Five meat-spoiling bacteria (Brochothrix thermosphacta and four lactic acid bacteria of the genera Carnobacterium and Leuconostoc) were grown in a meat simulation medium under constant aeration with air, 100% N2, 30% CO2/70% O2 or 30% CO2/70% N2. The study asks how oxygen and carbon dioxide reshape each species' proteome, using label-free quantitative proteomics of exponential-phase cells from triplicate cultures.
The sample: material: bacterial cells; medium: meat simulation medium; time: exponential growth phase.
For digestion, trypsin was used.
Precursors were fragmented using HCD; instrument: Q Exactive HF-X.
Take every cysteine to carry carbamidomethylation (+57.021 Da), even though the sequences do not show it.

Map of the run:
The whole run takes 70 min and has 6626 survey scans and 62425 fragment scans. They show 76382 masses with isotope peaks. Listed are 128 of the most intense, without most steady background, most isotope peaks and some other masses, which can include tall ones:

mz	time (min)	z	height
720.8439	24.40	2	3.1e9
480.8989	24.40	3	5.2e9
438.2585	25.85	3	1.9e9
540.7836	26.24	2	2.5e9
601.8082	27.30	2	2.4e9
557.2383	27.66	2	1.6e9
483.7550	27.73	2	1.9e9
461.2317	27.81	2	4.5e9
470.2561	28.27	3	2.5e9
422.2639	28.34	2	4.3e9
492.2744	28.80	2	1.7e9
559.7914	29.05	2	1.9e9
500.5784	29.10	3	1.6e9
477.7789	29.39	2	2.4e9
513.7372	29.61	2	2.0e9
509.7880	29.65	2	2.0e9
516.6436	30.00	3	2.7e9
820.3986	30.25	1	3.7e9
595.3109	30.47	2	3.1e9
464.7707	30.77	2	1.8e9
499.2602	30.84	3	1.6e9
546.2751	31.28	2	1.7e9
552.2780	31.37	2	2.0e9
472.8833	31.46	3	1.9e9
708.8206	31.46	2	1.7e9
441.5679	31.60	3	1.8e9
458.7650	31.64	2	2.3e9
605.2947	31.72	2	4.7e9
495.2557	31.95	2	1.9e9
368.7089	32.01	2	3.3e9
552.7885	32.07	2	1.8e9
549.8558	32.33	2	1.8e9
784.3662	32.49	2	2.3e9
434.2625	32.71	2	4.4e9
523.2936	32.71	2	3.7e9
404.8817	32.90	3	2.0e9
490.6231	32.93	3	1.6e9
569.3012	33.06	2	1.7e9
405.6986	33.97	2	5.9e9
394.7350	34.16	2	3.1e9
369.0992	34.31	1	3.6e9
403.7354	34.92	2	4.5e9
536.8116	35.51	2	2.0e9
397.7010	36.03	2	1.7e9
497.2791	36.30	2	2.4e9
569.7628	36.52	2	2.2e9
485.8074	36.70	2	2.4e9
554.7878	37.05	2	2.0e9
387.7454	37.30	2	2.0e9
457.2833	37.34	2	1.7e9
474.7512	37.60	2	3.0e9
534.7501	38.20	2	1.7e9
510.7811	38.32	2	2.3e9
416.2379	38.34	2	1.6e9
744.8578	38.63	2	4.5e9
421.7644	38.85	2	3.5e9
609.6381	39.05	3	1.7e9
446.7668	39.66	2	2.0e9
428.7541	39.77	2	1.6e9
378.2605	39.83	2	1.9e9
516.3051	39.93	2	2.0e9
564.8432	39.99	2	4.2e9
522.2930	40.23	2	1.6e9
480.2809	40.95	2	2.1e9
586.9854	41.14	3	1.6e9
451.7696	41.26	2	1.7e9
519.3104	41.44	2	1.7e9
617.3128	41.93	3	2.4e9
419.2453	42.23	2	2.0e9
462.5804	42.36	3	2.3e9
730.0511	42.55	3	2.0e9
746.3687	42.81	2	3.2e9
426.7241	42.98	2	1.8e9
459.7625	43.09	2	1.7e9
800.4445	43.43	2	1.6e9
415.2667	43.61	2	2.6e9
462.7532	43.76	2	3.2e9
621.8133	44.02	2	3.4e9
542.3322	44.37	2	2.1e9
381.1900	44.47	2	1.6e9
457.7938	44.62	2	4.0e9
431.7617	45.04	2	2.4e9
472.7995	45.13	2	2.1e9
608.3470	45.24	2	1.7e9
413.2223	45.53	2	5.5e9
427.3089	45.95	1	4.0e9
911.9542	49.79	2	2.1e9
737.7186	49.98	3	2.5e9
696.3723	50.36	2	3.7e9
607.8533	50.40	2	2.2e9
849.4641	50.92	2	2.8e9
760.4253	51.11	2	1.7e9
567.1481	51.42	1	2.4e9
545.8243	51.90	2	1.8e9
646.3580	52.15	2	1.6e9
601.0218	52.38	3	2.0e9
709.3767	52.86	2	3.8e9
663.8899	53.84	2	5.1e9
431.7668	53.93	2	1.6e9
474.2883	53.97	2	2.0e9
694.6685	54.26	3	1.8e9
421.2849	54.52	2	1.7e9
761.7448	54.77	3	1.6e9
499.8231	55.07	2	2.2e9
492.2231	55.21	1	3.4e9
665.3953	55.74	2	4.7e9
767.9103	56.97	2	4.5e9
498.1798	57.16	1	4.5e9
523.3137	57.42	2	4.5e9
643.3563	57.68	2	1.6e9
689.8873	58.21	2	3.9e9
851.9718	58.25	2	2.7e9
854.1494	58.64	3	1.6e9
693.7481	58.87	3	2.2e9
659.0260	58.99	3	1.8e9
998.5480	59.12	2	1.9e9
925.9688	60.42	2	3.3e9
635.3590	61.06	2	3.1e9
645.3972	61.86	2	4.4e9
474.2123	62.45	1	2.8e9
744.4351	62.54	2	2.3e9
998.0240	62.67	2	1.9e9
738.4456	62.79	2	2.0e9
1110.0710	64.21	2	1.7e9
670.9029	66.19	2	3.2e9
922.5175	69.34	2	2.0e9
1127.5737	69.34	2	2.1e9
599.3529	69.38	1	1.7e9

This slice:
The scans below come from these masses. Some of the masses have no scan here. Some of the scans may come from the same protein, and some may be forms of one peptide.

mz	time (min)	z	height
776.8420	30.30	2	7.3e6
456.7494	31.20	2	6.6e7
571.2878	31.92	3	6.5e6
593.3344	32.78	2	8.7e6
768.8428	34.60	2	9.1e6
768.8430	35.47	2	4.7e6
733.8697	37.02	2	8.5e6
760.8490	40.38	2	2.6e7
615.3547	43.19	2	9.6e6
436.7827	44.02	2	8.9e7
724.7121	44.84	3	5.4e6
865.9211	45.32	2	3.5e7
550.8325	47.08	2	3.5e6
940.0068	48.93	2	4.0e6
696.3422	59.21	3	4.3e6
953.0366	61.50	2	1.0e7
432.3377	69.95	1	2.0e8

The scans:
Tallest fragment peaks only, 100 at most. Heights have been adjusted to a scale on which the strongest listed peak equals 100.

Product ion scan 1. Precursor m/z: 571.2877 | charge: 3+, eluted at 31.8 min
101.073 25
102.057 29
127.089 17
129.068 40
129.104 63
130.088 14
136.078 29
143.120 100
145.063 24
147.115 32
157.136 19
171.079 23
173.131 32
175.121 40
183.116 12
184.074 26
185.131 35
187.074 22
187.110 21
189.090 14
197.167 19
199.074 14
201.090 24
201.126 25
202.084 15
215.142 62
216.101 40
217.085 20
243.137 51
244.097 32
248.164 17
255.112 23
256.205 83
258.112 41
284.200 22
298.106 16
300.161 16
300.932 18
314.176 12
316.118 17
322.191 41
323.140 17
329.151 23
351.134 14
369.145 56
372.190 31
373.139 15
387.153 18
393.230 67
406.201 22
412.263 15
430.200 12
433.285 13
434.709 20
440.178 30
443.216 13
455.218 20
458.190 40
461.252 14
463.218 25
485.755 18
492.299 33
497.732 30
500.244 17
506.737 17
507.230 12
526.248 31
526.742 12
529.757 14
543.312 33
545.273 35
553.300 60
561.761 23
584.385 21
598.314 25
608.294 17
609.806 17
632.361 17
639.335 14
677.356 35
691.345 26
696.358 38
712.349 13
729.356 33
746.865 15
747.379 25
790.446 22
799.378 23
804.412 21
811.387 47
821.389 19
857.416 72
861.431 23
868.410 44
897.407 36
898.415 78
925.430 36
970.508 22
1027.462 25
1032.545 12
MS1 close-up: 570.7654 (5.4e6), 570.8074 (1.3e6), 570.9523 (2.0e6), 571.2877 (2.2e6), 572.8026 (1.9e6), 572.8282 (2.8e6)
Top candidate: LSEYGENQLDEGKTK with an M+1 precursor, 90%
Peak identities:
| m/z | ion |
|---|---|
| 129.104 | y1-H2O |
| 677.356 | y6 |
| 173.131 | a2 |
| 147.115 | y1 |
| 136.078 | imm(Y) |
| 102.057 | imm(E) |
| 691.345 | y12^2 |
| 201.126 | b2 |
| 101.073 | imm(Q) |
| 799.378 | y14^2 |
| 790.446 | y7 |
| 248.164 | y2 |
| 609.806 | y11^2 |
| 746.865 | y13-H2O^2 |
| 130.088 | y1-NH3 |
| 433.285 | y4 |
| 1032.545 | y9 |
| 183.116 | b2-H2O |

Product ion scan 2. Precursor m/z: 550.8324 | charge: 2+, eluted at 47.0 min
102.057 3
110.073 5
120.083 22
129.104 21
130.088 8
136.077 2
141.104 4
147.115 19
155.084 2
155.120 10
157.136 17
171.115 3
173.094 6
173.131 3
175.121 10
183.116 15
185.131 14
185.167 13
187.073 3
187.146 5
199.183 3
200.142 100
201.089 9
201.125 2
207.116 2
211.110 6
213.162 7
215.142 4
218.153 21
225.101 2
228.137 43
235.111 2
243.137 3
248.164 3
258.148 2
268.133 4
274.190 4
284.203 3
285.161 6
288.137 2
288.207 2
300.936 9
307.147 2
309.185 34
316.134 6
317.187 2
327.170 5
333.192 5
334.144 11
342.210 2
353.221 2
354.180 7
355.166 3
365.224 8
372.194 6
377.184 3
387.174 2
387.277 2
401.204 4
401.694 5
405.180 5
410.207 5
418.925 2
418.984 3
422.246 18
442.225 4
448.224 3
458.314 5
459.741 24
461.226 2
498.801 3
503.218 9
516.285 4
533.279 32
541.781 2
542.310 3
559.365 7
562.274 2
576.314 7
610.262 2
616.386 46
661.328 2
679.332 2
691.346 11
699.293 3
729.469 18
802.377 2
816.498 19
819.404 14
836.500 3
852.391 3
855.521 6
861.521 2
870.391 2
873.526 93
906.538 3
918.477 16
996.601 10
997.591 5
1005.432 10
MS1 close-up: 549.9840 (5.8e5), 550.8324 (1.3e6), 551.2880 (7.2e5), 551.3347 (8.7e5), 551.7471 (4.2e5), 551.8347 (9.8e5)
Top candidate: NLGSLGTAIVR, 99%
Peak identities:
| m/z | ion |
|---|---|
| 200.142 | a2 |
| 873.526 | y9 |
| 616.386 | y6 |
| 228.137 | b2 |
| 816.498 | y8 |
| 729.469 | y7 |
| 157.136 | internal-AI-CO |
| 183.116 | internal-SL-H2O |
| 185.131 | internal-AI |
| 185.167 | internal-IV-CO |
| 175.121 | y1 |
| 354.180 | b4-H2O |
| 213.162 | internal-IV |
| 559.365 | y5 |
| 173.094 | internal-TA |
| 855.521 | y9-H2O |
| 372.194 | b4 |
| 285.161 | b3 |
| 211.110 | b2-NH3 |
| 458.314 | y4 |
| 274.190 | y2 |
| 268.133 | b3-NH3 |
| 284.203 | internal-AIV |
| 355.166 | b4-NH3 |
| 171.115 | internal-LG |
| 173.131 | internal-SL-CO |
| 201.125 | internal-SL |
| 387.277 | y3 |
| 258.148 | internal-LGS |
| 155.084 | internal-TA-H2O |

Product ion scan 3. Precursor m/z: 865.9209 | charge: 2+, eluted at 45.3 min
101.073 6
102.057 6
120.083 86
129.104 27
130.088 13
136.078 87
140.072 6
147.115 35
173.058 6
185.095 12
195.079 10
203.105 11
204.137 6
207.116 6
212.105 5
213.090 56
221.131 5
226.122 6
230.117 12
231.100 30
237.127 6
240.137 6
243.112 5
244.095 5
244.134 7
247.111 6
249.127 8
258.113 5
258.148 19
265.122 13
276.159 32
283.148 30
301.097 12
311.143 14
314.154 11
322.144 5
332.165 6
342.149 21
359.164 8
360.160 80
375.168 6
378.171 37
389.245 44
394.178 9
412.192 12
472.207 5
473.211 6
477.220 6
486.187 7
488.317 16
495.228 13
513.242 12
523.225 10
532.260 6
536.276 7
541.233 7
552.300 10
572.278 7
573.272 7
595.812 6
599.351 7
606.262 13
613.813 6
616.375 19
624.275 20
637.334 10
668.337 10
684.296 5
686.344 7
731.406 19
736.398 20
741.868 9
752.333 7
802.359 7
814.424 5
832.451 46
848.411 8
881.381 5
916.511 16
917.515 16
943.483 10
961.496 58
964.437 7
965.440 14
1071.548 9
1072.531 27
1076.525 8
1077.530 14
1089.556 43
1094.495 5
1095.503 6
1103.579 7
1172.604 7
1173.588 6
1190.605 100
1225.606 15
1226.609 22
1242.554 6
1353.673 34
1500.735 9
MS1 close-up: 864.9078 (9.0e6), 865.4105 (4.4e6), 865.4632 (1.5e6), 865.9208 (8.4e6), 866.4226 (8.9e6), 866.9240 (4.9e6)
Top candidate: ETFYTQETDQVLEK, 99%
Peak identities:
| m/z | ion |
|---|---|
| 1190.605 | y10 |
| 136.078 | imm(Y) |
| 120.083 | imm(F) |
| 360.160 | b3-H2O |
| 961.496 | y8 |
| 213.090 | b2-H2O |
| 832.451 | y7 |
| 389.245 | y3 |
| 1089.556 | y9 |
| 378.171 | b3 |
| 147.115 | y1 |
| 1353.673 | y11 |
| 276.159 | y2 |
| 231.100 | b2 |
| 283.148 | internal-FY-CO |
| 1072.531 | y9-NH3 |
| 129.104 | y1-H2O |
| 624.275 | b5-H2O |
| 258.148 | y2-H2O |
| 616.375 | y5 |
| 731.406 | y6 |
| 488.317 | y4 |
| 311.143 | internal-FY |
| 130.088 | y1-NH3 |
| 265.122 | internal-YT |
| 412.192 | internal-TFY |
| 513.242 | a4 |
| 230.117 | internal-TQ |
| 203.105 | a2 |
| 943.483 | y8-H2O |
| 523.225 | b4-H2O |
| 668.337 | y11-H2O^2 |
| 1500.735 | y12 |
| 1071.548 | y9-H2O |
| 741.868 | y12-H2O^2 |
| 359.164 | internal-TQE |
| 249.127 | internal-TF |
| 599.351 | y5-NH3 |
| 1172.604 | y10-H2O |
| 541.233 | b4 |
| 752.333 | b6-H2O |
| 536.276 | y9-H2O^2 |
| 237.127 | internal-YT-CO |
| 247.111 | internal-YT-H2O |
| 101.073 | imm(Q) |
| 1173.588 | y10-NH3 |
| 595.812 | y10^2 |
| 102.057 | a1 |
| 244.095 | internal-DQ |
| 258.113 | internal-QE |
| 881.381 | b7-H2O |
| 221.131 | internal-TF-CO |
| 212.105 | internal-TQ-H2O |

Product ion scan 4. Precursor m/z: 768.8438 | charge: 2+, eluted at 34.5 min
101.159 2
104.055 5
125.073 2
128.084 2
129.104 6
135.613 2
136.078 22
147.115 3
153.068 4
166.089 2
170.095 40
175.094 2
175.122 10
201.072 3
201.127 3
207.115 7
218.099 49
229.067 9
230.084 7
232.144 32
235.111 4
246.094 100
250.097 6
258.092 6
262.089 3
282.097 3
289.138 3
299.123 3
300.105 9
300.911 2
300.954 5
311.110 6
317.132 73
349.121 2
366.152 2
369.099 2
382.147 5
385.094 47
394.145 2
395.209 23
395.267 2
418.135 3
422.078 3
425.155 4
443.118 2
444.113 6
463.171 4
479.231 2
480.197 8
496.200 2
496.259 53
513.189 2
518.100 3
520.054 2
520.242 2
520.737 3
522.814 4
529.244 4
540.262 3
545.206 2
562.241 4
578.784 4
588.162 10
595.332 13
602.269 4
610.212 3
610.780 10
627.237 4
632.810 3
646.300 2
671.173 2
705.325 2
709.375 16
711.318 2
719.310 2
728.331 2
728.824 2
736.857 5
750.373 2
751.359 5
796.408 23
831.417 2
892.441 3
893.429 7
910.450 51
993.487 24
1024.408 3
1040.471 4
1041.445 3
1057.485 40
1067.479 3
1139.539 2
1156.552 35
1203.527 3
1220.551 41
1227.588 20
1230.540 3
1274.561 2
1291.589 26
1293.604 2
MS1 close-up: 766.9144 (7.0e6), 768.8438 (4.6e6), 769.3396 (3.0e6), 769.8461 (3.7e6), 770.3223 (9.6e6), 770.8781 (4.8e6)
Top candidate: NMAYM[+15.9949]NSNVTYGR, 99%
Peak identities:
| m/z | ion |
|---|---|
| 246.094 | b2 |
| 317.132 | b3 |
| 496.259 | y4 |
| 910.450 | y8 |
| 218.099 | a2 |
| 1220.551 | y10 |
| 1057.485 | y9 |
| 1156.552 | y10-CH4SO |
| 232.144 | y2 |
| 1291.589 | y11 |
| 993.487 | y9-CH4SO |
| 796.408 | y7 |
| 395.209 | y3 |
| 136.078 | imm(Y) |
| 1227.588 | y11-CH4SO |
| 709.375 | y6 |
| 595.332 | y5 |
| 610.780 | y10^2 |
| 175.122 | y1 |
| 300.105 | b3-NH3 |
| 229.067 | b2-NH3 |
| 480.197 | b4 |
| 207.115 | internal-AY-CO |
| 893.429 | y8-NH3 |
| 311.110 | internal-YM[+15.9949] |
| 104.055 | imm(M) |
| 382.147 | internal-AYM[+15.9949] |
| 529.244 | y9^2 |
| 627.237 | b5 |
| 235.111 | internal-AY |
| 602.269 | y10-NH3^2 |
| 425.155 | internal-YM[+15.9949]N |
| 578.784 | y10-CH4SO^2 |
| 1040.471 | y9-NH3 |
| 463.171 | b4-NH3 |
| 520.737 | y9-NH3^2 |
| 1203.527 | y10-NH3 |
| 299.123 | b3-H2O |
| 289.138 | a3 |
| 262.089 | internal-M[+15.9949]N |
| 892.441 | y8-H2O |
| 610.212 | b5-NH3 |
| 1024.408 | b9-NH3 |
| 201.127 | internal-VT |
| 366.152 | internal-MAY |
| 520.242 | y9-H2O^2 |
| 646.300 | y11^2 |
| 1274.561 | y11-NH3 |
| 479.231 | y4-NH3 |
| 513.189 | internal-MAYM[+15.9949] |
| 349.121 | internal-M[+15.9949]NS |

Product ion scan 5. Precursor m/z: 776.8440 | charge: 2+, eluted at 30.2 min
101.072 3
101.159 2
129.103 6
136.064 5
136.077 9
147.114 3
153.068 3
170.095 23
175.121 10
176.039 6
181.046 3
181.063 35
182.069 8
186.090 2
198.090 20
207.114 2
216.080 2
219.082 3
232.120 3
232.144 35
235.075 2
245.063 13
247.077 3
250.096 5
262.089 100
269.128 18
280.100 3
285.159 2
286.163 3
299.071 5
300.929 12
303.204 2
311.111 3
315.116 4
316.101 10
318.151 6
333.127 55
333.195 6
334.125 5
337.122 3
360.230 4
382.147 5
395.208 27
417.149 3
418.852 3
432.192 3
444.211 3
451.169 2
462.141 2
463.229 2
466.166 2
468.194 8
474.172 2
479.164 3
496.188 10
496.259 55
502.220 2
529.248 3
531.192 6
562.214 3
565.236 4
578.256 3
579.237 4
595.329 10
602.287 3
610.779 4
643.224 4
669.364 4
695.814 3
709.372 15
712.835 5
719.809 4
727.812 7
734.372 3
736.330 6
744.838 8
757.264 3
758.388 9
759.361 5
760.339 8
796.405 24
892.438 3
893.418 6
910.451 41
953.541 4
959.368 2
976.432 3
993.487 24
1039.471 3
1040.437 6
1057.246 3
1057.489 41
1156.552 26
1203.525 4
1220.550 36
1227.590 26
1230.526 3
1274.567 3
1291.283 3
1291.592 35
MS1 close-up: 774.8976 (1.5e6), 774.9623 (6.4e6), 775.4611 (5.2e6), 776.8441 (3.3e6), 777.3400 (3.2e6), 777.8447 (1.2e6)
Compared with scan 4, this peptide measures about 16.00 Da heavier. Recurring here: scan 4's y6, y7, y8, y9, y9^2, y10, y10^2 and y11. Shifted by that mass: scan 4's b2 to 262.089, b3 to 333.127, b4 to 496.188, b5 to 643.224.
Top candidate: NM[+15.9949]AYM[+15.9949]NSNVTYGR, 99%
Peak identities:
| m/z | ion |
|---|---|
| 262.089 | b2 |
| 496.259 | y4 |
| 333.127 | b3 |
| 910.451 | y8 |
| 1057.489 | y9 |
| 1220.550 | y10 |
| 1291.592 | y11 |
| 232.144 | y2 |
| 395.208 | y3 |
| 1156.552 | y10-CH4SO |
| 1227.590 | y11-CH4SO |
| 796.405 | y7 |
| 993.487 | y9-CH4SO |
| 198.090 | b2-CH4SO |
| 269.128 | b3-CH4SO |
| 709.372 | y6 |
| 245.063 | b2-NH3 |
| 316.101 | b3-NH3 |
| 175.121 | y1 |
| 595.329 | y5 |
| 496.188 | b4 |
| 136.077 | imm(Y) |
| 468.194 | a4 |
| 744.838 | p-CH4SO^2 |
| 893.418 | y8-NH3 |
| 382.147 | internal-M[+15.9949]AY |
| 643.224 | b5 |
| 315.116 | b3-H2O |
| 610.779 | y10^2 |
| 719.809 | y12^2 |
| 1203.525 | y10-NH3 |
| 479.164 | b4-NH3 |
| 219.082 | internal-M[+15.9949]A |
| 1274.567 | y11-NH3 |
| 432.192 | b4-CH4SO |
| 529.248 | y9^2 |
| 892.438 | y8-H2O |
| 311.111 | internal-YM[+15.9949] |
| 1039.471 | y9-H2O |

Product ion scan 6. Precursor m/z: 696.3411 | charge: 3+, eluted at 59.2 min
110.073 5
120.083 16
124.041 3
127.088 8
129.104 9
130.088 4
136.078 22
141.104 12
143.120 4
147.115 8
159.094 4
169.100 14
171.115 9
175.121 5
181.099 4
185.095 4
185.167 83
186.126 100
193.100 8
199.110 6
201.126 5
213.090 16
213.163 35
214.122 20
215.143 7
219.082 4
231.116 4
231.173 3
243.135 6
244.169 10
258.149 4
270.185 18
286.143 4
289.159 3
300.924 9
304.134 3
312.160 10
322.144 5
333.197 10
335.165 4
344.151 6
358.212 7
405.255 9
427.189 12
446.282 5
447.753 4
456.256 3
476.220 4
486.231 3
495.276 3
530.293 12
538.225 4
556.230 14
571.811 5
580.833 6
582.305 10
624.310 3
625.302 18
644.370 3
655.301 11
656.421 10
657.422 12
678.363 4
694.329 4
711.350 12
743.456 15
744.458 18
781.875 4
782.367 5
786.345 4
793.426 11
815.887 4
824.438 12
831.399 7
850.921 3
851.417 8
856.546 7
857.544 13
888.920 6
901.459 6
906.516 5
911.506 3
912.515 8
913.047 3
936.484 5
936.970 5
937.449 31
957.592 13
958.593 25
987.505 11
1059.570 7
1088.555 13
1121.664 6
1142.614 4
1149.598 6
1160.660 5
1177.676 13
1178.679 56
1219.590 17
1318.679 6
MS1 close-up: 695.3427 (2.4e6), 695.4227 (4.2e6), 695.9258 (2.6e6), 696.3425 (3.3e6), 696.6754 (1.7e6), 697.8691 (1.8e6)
Top candidate: NVPDVDEVMTYIESHNPK, 99%
Peak identities:
| m/z | ion |
|---|---|
| 186.126 | a2 |
| 937.449 | y16^2 |
| 136.078 | imm(Y) |
| 214.122 | b2 |
| 625.302 | y16^3 |
| 1219.590 | y10 |
| 556.230 | internal-PDVDE |
| 1088.555 | y9 |
| 711.350 | y6 |
| 427.189 | internal-PDVD |
| 824.438 | y7 |
| 987.505 | y8 |
| 655.301 | internal-PDVDEV |
| 312.160 | internal-VPD |
| 244.169 | y2 |
| 582.305 | y5 |
| 129.104 | y1-H2O |
| 147.115 | y1 |
| 358.212 | y3 |
| 831.399 | y14^2 |
| 888.920 | y15^2 |
| 1318.679 | y11 |
| 344.151 | internal-VDE |
| 110.073 | imm(H) |
| 694.329 | y6-NH3 |
| 130.088 | y1-NH3 |
| 781.875 | y13^2 |
| 495.276 | y4 |
Another precursor seems to contribute: LVGYTISPILWK (2+, m/z 695.42): b2 213.163, b3 270.185, y2 333.197, y3 446.282, y5 656.421, y6 743.456, y7 856.546, y8 957.592, y10 1177.676

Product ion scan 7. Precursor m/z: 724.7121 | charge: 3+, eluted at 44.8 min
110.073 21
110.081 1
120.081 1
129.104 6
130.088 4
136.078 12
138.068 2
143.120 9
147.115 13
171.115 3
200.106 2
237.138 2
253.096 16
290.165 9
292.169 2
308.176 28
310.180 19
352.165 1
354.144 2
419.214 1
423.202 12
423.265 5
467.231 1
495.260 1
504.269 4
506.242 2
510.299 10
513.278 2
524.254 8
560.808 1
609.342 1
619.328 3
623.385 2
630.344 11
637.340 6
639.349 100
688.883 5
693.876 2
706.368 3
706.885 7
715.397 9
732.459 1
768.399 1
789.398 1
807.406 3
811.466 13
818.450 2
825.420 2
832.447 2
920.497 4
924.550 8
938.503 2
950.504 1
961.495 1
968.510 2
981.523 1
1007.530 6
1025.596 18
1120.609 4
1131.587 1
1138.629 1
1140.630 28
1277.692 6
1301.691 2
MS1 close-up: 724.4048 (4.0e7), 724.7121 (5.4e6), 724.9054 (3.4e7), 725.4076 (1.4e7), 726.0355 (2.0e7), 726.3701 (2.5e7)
Top candidate: AQLKETFYTQETDQVLEK with an M+1 precursor, 85%
Peak identities:
| m/z | ion |
|---|---|
| 147.115 | y1 |
| 136.078 | imm(Y) |
| 129.104 | y1-H2O |
| 130.088 | y1-NH3 |
| 832.447 | y7 |
| 818.450 | b7 |
| 200.106 | b2 |
| 961.495 | y8 |
| 120.081 | imm(F) |
| 981.523 | b8 |

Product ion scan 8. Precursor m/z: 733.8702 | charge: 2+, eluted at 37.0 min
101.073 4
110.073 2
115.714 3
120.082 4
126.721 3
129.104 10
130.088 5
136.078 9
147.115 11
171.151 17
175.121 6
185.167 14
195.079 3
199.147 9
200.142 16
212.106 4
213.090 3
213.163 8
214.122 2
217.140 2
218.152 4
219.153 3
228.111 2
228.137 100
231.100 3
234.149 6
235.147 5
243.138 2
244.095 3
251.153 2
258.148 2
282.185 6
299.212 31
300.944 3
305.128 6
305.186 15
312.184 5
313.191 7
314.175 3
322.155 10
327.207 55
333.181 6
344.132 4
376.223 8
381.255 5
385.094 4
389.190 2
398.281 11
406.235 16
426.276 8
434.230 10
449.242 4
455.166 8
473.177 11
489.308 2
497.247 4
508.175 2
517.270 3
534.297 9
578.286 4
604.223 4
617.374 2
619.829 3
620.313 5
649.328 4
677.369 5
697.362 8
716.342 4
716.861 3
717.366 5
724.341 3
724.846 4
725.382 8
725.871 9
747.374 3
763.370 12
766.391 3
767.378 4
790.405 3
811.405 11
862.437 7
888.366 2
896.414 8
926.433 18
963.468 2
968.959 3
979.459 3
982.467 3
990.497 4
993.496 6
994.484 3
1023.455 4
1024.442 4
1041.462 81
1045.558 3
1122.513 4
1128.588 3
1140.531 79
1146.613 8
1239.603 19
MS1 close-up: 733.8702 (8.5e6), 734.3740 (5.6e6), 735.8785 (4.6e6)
Top candidate: GGIVVDDNYQTSAK, 99%
Peak identities:
| m/z | ion |
|---|---|
| 228.137 | b3 |
| 1041.462 | y9 |
| 1140.531 | y10 |
| 327.207 | b4 |
| 299.212 | a4 |
| 1239.603 | y11 |
| 926.433 | y8 |
| 171.151 | internal-VV-CO |
| 406.235 | y4 |
| 200.142 | a3 |
| 305.186 | y3 |
| 185.167 | internal-IV-CO |
| 147.115 | y1 |
| 811.405 | y7 |
| 398.281 | a5 |
| 129.104 | y1-H2O |
| 199.147 | internal-VV |
| 534.297 | y5 |
| 136.078 | imm(Y) |
| 426.276 | b5 |
| 697.362 | y6 |
| 213.163 | internal-IV |
| 130.088 | y1-NH3 |
| 1122.513 | y10-H2O |
| 101.073 | imm(Q) |
| 218.152 | y2 |
| 1024.442 | y9-NH3 |
| 1023.455 | y9-H2O |
| 314.175 | internal-VVD |
| 517.270 | y5-NH3 |
| 508.175 | internal-DDNY |

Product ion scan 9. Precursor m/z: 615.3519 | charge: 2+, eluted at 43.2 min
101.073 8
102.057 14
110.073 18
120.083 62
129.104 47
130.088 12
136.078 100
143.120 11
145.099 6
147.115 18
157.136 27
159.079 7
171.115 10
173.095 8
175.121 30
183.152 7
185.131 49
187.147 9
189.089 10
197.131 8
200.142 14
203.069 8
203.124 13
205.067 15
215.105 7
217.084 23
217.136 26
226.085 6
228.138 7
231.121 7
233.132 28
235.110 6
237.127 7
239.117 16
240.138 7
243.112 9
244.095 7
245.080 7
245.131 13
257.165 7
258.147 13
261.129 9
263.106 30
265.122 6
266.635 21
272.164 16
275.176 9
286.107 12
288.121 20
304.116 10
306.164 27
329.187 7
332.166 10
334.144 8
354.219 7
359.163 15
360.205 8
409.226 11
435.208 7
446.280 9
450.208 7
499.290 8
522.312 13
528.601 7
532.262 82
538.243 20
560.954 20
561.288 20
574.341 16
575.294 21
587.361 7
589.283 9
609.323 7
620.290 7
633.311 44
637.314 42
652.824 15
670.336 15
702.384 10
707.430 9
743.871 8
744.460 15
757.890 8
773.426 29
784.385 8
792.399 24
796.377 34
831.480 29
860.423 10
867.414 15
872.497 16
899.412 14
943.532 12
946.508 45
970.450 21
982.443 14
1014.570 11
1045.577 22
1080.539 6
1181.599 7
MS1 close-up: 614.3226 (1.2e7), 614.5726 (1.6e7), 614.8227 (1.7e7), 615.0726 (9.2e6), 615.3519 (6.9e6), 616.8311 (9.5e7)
Top candidate: LAVDSGIQTGLR, 90%
Peak identities:
| m/z | ion |
|---|---|
| 185.131 | b2 |
| 946.508 | y9 |
| 175.121 | y1 |
| 831.480 | y8 |
| 157.136 | a2 |
| 1045.577 | y10 |
| 574.341 | y5 |
| 446.280 | y4 |
| 101.073 | imm(Q) |
Another precursor seems to contribute: YPPFSATEEDGKIYAR (3+, m/z 615.31): b2 261.129, y3 409.226, y4 522.312, y6 707.430, y10 1181.599

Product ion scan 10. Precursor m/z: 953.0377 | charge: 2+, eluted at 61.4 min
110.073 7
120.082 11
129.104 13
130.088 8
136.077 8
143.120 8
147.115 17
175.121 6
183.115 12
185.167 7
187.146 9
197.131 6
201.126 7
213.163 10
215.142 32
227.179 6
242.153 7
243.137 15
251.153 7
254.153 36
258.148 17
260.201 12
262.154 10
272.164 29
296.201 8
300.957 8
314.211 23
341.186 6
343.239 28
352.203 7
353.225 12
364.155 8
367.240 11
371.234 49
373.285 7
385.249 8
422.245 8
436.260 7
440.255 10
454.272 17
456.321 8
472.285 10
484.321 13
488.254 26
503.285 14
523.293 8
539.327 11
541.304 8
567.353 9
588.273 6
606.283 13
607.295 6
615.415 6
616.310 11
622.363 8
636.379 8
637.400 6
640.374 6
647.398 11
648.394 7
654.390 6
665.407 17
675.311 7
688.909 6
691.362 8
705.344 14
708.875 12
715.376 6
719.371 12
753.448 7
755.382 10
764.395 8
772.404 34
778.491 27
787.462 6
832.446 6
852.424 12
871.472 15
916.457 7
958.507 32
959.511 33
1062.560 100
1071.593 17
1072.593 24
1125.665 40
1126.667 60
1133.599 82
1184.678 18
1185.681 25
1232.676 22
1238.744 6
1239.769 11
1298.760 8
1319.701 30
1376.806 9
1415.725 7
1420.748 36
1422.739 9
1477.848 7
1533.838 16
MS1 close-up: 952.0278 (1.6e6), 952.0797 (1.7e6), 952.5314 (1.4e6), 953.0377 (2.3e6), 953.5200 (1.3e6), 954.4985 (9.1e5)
Top candidate: IETDFILLSVGVQPESR with an M+2 precursor, 90%
Peak identities:
| m/z | ion |
|---|---|
| 772.404 | y7 |
| 959.511 | y9 iso1 |
| 215.142 | a2 |
| 958.507 | y9 |
| 488.254 | y4 |
| 1185.681 | y11 iso1 |
| 1072.593 | y10 iso1 |
| 1184.678 | y11 |
| 1071.593 | y10 |
| 871.472 | y8 |
| 243.137 | b2 |
| 606.283 | b5 |
| 719.371 | b6 |
| 120.082 | imm(F) |
| 616.310 | y5 |
| 262.154 | y2 |
| 755.382 | y7-NH3 |
| 640.374 | y12-H2O^2 |
| 175.121 | y1 |
| 715.376 | y6 |
| 588.273 | b5-H2O |

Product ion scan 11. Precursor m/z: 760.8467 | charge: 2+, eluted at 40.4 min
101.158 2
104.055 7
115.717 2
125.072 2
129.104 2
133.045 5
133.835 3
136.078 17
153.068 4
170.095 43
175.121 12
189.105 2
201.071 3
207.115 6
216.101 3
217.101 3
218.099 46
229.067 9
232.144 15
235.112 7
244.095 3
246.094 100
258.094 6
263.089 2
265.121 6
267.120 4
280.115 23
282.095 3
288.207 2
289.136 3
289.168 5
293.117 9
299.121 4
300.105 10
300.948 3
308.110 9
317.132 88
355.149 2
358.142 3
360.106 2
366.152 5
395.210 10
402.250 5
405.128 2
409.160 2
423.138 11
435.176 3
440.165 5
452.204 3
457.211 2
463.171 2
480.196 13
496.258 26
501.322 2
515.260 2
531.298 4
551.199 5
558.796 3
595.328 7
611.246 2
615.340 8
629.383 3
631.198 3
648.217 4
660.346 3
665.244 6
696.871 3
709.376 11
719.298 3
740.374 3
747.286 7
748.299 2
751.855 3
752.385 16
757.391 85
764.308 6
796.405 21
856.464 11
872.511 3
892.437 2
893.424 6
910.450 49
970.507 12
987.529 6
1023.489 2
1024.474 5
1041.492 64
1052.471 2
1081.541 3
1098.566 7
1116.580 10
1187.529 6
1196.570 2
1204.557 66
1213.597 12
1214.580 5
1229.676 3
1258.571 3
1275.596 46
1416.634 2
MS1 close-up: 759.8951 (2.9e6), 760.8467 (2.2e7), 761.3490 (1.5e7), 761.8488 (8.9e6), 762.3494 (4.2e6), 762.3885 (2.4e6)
Relative to scan 4, this peptide measures about 15.99 Da lighter. The peaks in common include that scan's y1, y2, y3, y4, y5, y6, y7 and y8. Moved by the same mass: scan 4's b5 to 611.246, y9 to 1041.492, y10 to 1204.557, y11 to 1275.596.
Top candidate: NMAYMNSNVTYGR, 99%
Peak identities:
| m/z | ion |
|---|---|
| 246.094 | b2 |
| 317.132 | b3 |
| 1204.557 | y10 |
| 1041.492 | y9 |
| 910.450 | y8 |
| 218.099 | a2 |
| 1275.596 | y11 |
| 496.258 | y4 |
| 796.405 | y7 |
| 136.078 | imm(Y) |
| 232.144 | y2 |
| 480.196 | b4 |
| 175.121 | y1 |
| 709.376 | y6 |
| 395.210 | y3 |
| 300.105 | b3-NH3 |
| 229.067 | b2-NH3 |
| 104.055 | imm(M) |
| 235.112 | internal-AY |
| 595.328 | y5 |
| 207.115 | internal-AY-CO |
| 893.424 | y8-NH3 |
| 265.121 | internal-TY |
| 1187.529 | y10-NH3 |
| 1024.474 | y9-NH3 |
| 366.152 | internal-MAY |
| 299.121 | b3-H2O |
| 1258.571 | y11-NH3 |
| 289.136 | a3 |
| 452.204 | a4 |
| 892.437 | y8-H2O |
| 463.171 | b4-NH3 |
| 409.160 | internal-YMN |
| 1023.489 | y9-H2O |
| 611.246 | b5 |
Another precursor seems to contribute: CFDQNVPEEINR (2+, m/z 760.86): y2 289.168, b2 308.110, y3 402.250, b3 423.138, y4 531.298, b4 551.199, b5 665.244, y6 757.391, b6 764.308, y7 856.464, y8 970.507, y9 1098.566, y10 1213.597

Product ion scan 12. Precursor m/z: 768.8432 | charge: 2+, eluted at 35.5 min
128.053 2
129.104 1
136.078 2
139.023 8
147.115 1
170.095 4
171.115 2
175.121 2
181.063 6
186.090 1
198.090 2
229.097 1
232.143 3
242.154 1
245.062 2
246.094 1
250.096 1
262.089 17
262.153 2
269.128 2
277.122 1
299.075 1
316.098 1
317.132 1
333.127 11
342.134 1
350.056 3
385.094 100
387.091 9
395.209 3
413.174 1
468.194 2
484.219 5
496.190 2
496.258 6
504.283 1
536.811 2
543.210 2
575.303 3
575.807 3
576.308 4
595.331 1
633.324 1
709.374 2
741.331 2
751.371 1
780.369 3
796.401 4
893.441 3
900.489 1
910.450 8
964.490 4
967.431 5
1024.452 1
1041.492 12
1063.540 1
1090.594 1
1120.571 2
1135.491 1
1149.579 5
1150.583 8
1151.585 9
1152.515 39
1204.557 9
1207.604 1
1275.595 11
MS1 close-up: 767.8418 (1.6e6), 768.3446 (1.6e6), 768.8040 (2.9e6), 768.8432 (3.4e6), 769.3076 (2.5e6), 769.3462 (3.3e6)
Same precursor as scan 4. A modification may sit on another residue here, which would move the fragments between the two sites. Recurring here: scan 4's y1, y2, y3, y4, y5, y6, y7 and y8.
Top candidate: NM[+15.9949]AYMNSNVTYGR, 99%
Peak identities:
| m/z | ion |
|---|---|
| 262.089 | b2 |
| 1041.492 | y9 |
| 333.127 | b3 |
| 1275.595 | y11 |
| 1204.557 | y10 |
| 910.450 | y8 |
| 496.258 | y4 |
| 796.401 | y7 |
| 232.143 | y2 |
| 395.209 | y3 |
| 269.128 | b3-CH4SO |
| 198.090 | b2-CH4SO |
| 496.190 | b4 |
| 709.374 | y6 |
| 136.078 | imm(Y) |
| 175.121 | y1 |
| 245.062 | b2-NH3 |
| 468.194 | a4 |
| 595.331 | y5 |
| 316.098 | b3-NH3 |
Another precursor seems to contribute: LGASSGVAIM[+15.9949]EGQTAK (2+, m/z 768.40): y1 147.115, b2 171.115, b3 242.154, y5 504.283, y6 633.324, y7 780.369, y9 964.490

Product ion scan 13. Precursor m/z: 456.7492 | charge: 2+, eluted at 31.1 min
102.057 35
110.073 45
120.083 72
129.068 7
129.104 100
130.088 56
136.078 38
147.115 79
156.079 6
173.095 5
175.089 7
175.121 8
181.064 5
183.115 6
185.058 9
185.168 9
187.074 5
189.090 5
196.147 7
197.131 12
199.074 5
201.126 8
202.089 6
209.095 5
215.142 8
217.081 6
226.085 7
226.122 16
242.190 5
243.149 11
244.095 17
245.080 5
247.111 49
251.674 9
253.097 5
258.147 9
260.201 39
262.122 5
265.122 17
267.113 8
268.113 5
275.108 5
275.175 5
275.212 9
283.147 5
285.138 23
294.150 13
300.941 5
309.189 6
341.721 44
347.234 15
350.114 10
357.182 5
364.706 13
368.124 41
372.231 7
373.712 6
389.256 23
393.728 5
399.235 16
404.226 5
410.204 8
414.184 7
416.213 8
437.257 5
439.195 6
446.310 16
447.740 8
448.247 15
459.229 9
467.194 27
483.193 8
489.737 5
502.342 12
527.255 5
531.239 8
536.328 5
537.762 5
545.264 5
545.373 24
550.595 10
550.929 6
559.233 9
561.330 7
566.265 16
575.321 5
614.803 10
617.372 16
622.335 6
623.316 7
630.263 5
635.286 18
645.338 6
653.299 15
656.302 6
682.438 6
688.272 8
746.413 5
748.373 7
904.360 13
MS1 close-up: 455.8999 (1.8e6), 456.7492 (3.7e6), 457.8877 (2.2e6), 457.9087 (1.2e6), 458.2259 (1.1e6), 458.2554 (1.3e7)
Top candidate: DDHVVSLK, 99%
Peak identities:
| m/z | ion |
|---|---|
| 129.104 | y1-H2O |
| 147.115 | y1 |
| 130.088 | y1-NH3 |
| 110.073 | imm(H) |
| 341.721 | y6^2 |
| 368.124 | b3 |
| 260.201 | y2 |
| 467.194 | b4 |
| 545.373 | y5 |
| 635.286 | b6-H2O |
| 399.235 | y7^2 |
| 566.265 | b5 |
| 653.299 | b6 |
| 347.234 | y3 |
| 350.114 | b3-H2O |
| 215.142 | y4-NH3^2 |
| 447.740 | p-H2O^2 |
| 748.373 | b7-H2O |
| 682.438 | y6 |
| 242.190 | y2-H2O |

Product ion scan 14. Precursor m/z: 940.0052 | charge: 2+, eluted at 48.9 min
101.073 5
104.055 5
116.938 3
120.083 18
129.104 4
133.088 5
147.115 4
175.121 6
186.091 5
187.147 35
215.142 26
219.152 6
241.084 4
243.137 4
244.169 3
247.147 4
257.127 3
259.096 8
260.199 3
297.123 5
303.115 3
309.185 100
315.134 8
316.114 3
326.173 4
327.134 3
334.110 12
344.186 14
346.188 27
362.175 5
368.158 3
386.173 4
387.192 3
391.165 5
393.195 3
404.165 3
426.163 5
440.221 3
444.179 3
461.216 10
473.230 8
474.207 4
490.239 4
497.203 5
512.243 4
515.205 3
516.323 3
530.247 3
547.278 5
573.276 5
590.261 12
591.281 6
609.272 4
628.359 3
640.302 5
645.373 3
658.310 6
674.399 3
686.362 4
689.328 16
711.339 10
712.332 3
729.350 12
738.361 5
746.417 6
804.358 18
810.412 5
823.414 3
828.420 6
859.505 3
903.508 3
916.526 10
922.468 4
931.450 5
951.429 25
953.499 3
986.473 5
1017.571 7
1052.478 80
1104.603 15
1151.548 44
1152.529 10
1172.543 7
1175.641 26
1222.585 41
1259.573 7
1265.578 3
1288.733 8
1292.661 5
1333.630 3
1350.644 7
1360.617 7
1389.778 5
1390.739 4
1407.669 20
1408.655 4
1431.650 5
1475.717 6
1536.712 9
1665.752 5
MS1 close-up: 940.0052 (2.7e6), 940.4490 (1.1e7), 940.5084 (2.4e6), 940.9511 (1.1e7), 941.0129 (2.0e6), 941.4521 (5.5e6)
Top candidate: VFDQTIASTGLTEQQLK, 99%
Peak identities:
| m/z | ion |
|---|---|
| 1175.641 | y11 |
| 120.083 | imm(F) |
| 1104.603 | y10 |
| 916.526 | y8 |
| 1288.733 | y12 |
| 1017.571 | y9 |
| 591.281 | b5 |
| 219.152 | a2 |
| 746.417 | y6 |
| 573.276 | b5-H2O |
| 1389.778 | y13 |
| 362.175 | b3 |
| 101.073 | imm(Q) |
| 247.147 | b2 |
| 490.239 | b4 |
| 129.104 | y1-H2O |
| 147.115 | y1 |
| 686.362 | b6-H2O |
| 859.505 | y7 |
| 516.323 | y4 |
| 645.373 | y5 |
| 260.199 | y2 |
Another precursor seems to contribute: TLEEGQAVTFDVEDGNR (2+, m/z 940.45): y1 175.121, b2 215.142, b3 344.186, y3 346.188, y4 461.216, b4 473.230, y5 590.261, b6 658.310, y6 689.328, b7 729.350, y7 804.358, b8 828.420, y8 951.429, y9 1052.478, y10 1151.548, y11 1222.585, y12 1350.644, y13 1407.669, y14 1536.712, y15 1665.752

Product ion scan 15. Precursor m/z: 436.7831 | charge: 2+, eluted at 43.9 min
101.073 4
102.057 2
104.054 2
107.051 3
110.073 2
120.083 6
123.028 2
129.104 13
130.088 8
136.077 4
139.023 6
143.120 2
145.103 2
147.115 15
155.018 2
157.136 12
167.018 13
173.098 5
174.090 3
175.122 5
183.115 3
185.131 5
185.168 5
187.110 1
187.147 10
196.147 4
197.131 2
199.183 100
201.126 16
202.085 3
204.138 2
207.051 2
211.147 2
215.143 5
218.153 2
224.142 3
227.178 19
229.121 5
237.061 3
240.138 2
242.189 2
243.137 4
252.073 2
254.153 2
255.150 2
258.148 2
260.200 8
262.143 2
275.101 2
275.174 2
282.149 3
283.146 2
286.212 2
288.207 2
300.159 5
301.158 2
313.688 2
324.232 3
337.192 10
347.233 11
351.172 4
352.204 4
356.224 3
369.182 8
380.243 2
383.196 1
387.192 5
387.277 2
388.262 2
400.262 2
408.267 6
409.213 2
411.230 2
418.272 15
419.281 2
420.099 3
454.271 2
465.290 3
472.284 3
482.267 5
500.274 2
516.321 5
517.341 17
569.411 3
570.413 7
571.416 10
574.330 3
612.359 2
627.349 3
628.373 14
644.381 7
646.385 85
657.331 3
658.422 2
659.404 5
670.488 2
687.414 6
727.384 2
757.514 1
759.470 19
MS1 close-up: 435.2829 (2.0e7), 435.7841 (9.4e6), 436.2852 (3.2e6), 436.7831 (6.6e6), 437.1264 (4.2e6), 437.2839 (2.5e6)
Top candidate: LIEVASLK, 99%
Peak identities:
| m/z | ion |
|---|---|
| 199.183 | a2 |
| 646.385 | y6 |
| 227.178 | b2 |
| 759.470 | y7 |
| 517.341 | y5 |
| 201.126 | y4-NH3^2 |
| 418.272 | y4 |
| 147.115 | y1 |
| 628.373 | y6-H2O |
| 129.104 | y1-H2O |
| 347.233 | y3 |
| 260.200 | y2 |
| 130.088 | y1-NH3 |
| 229.121 | internal-EV |
| 387.192 | internal-EVAS |
| 300.159 | internal-EVA |
| 215.143 | internal-IE-CO |
| 243.137 | internal-IE |
| 356.224 | b3 |
| 282.149 | internal-EVA-H2O |
| 240.138 | internal-VAS-H2O |
| 258.148 | internal-VAS |
| 242.189 | y2-H2O |
| 102.057 | imm(E) |
| 400.262 | y4-H2O |
| 380.243 | y7^2 |

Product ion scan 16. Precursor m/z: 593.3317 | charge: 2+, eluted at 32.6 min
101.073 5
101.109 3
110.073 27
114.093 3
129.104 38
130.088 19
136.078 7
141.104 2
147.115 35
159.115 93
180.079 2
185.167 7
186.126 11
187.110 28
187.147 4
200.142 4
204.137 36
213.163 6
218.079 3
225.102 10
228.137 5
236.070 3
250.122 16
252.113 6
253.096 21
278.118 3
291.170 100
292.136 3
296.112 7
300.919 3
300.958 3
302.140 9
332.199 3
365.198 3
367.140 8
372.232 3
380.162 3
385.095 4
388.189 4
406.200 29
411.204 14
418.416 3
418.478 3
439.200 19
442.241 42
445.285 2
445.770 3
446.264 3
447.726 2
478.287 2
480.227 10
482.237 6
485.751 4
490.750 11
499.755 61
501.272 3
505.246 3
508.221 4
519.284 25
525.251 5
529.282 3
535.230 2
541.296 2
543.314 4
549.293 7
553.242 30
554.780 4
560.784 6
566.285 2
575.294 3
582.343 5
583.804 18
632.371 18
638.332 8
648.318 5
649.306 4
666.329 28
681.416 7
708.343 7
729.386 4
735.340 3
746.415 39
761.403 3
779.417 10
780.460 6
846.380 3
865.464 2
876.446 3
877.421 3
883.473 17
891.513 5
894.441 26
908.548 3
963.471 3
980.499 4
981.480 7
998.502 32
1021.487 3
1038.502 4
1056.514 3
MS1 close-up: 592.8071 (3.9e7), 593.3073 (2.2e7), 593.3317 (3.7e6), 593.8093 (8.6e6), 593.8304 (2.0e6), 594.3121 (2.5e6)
Top candidate: NYQVVHIQGK, 99%
Peak identities:
| m/z | ion |
|---|---|
| 129.104 | y1-H2O |
| 204.137 | y2 |
| 147.115 | y1 |
| 187.110 | y2-NH3 |
| 110.073 | imm(H) |
| 130.088 | y1-NH3 |
| 250.122 | a2 |
| 186.126 | y2-H2O |
| 681.416 | y6 |
| 136.078 | imm(Y) |
| 582.343 | y5 |
| 101.073 | imm(Q) |
| 891.513 | y8-NH3 |
| 908.548 | y8 |
| 446.264 | y8-NH3^2 |
| 278.118 | b2 |
| 101.109 | imm(K) |
| 505.246 | b4 |
| 332.199 | y3 |
| 445.285 | y4 |
Another precursor seems to contribute: SVDHNILDSGK (2+, m/z 592.81): y3 291.170, b3 302.140, y4 406.200, b4 439.200, y5 519.284, b5 553.242, y6 632.371, b6 666.329, y7 746.415, b7 779.417, y8 883.473, b8 894.441, b9 981.480, y9 998.502, b10 1038.502

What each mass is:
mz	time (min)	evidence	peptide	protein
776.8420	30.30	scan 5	NM[+15.9949]AYM[+15.9949]NSNVTYGR	P-type Ca(2+) transporter (A0AAW9K9P9)
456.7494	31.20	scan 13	DDHVVSLK	P-type Ca(2+) transporter (A0AAW9K9P9)
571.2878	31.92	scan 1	LSEYGENQLDEGKTK with an M+1 precursor	P-type Ca(2+) transporter (A0AAW9K9P9)
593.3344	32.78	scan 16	NYQVVHIQGK	FAD-dependent oxidoreductase (A0AAW9JRE2)
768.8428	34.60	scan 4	NMAYM[+15.9949]NSNVTYGR	P-type Ca(2+) transporter (A0AAW9K9P9)
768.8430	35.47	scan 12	NM[+15.9949]AYMNSNVTYGR	P-type Ca(2+) transporter (A0AAW9K9P9)
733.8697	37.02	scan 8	GGIVVDDNYQTSAK	FAD-dependent oxidoreductase (A0AAW9JRE2)
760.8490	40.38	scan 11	NMAYMNSNVTYGR	P-type Ca(2+) transporter (A0AAW9K9P9)
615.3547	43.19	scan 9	LAVDSGIQTGLR	FAD-dependent oxidoreductase (A0AAW9JRE2)
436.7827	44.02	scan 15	LIEVASLK	P-type Ca(2+) transporter (A0AAW9K9P9)
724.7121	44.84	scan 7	AQLKETFYTQETDQVLEK with an M+1 precursor	P-type Ca(2+) transporter (A0AAW9K9P9)
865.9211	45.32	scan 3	ETFYTQETDQVLEK	P-type Ca(2+) transporter (A0AAW9K9P9)
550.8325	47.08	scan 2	NLGSLGTAIVR	FAD-dependent oxidoreductase (A0AAW9JRE2)
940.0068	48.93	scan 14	VFDQTIASTGLTEQQLK	FAD-dependent oxidoreductase (A0AAW9JRE2)
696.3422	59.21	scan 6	NVPDVDEVMTYIESHNPK	FAD-dependent oxidoreductase (A0AAW9JRE2)
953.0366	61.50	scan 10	IETDFILLSVGVQPESR with an M+2 precursor	FAD-dependent oxidoreductase (A0AAW9JRE2)
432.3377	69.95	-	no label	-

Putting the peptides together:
- Scans 1, 3, 4, 5, 7, 11, 12, 13 and 15: 6 peptides of P-type Ca(2+) transporter (RAK27_10050, A0AAW9K9P9). These scans cover residues 5-22, 39-53, 128-135, 159-166 and 197-209 of its 888 residues.
- Scans 2, 6, 8, 9, 10, 14 and 16: 7 peptides of FAD-dependent oxidoreductase (RAK27_05870, A0AAW9JRE2). These scans cover residues 133-150, 231-273, 319-346 and 351-360 of its 549 residues.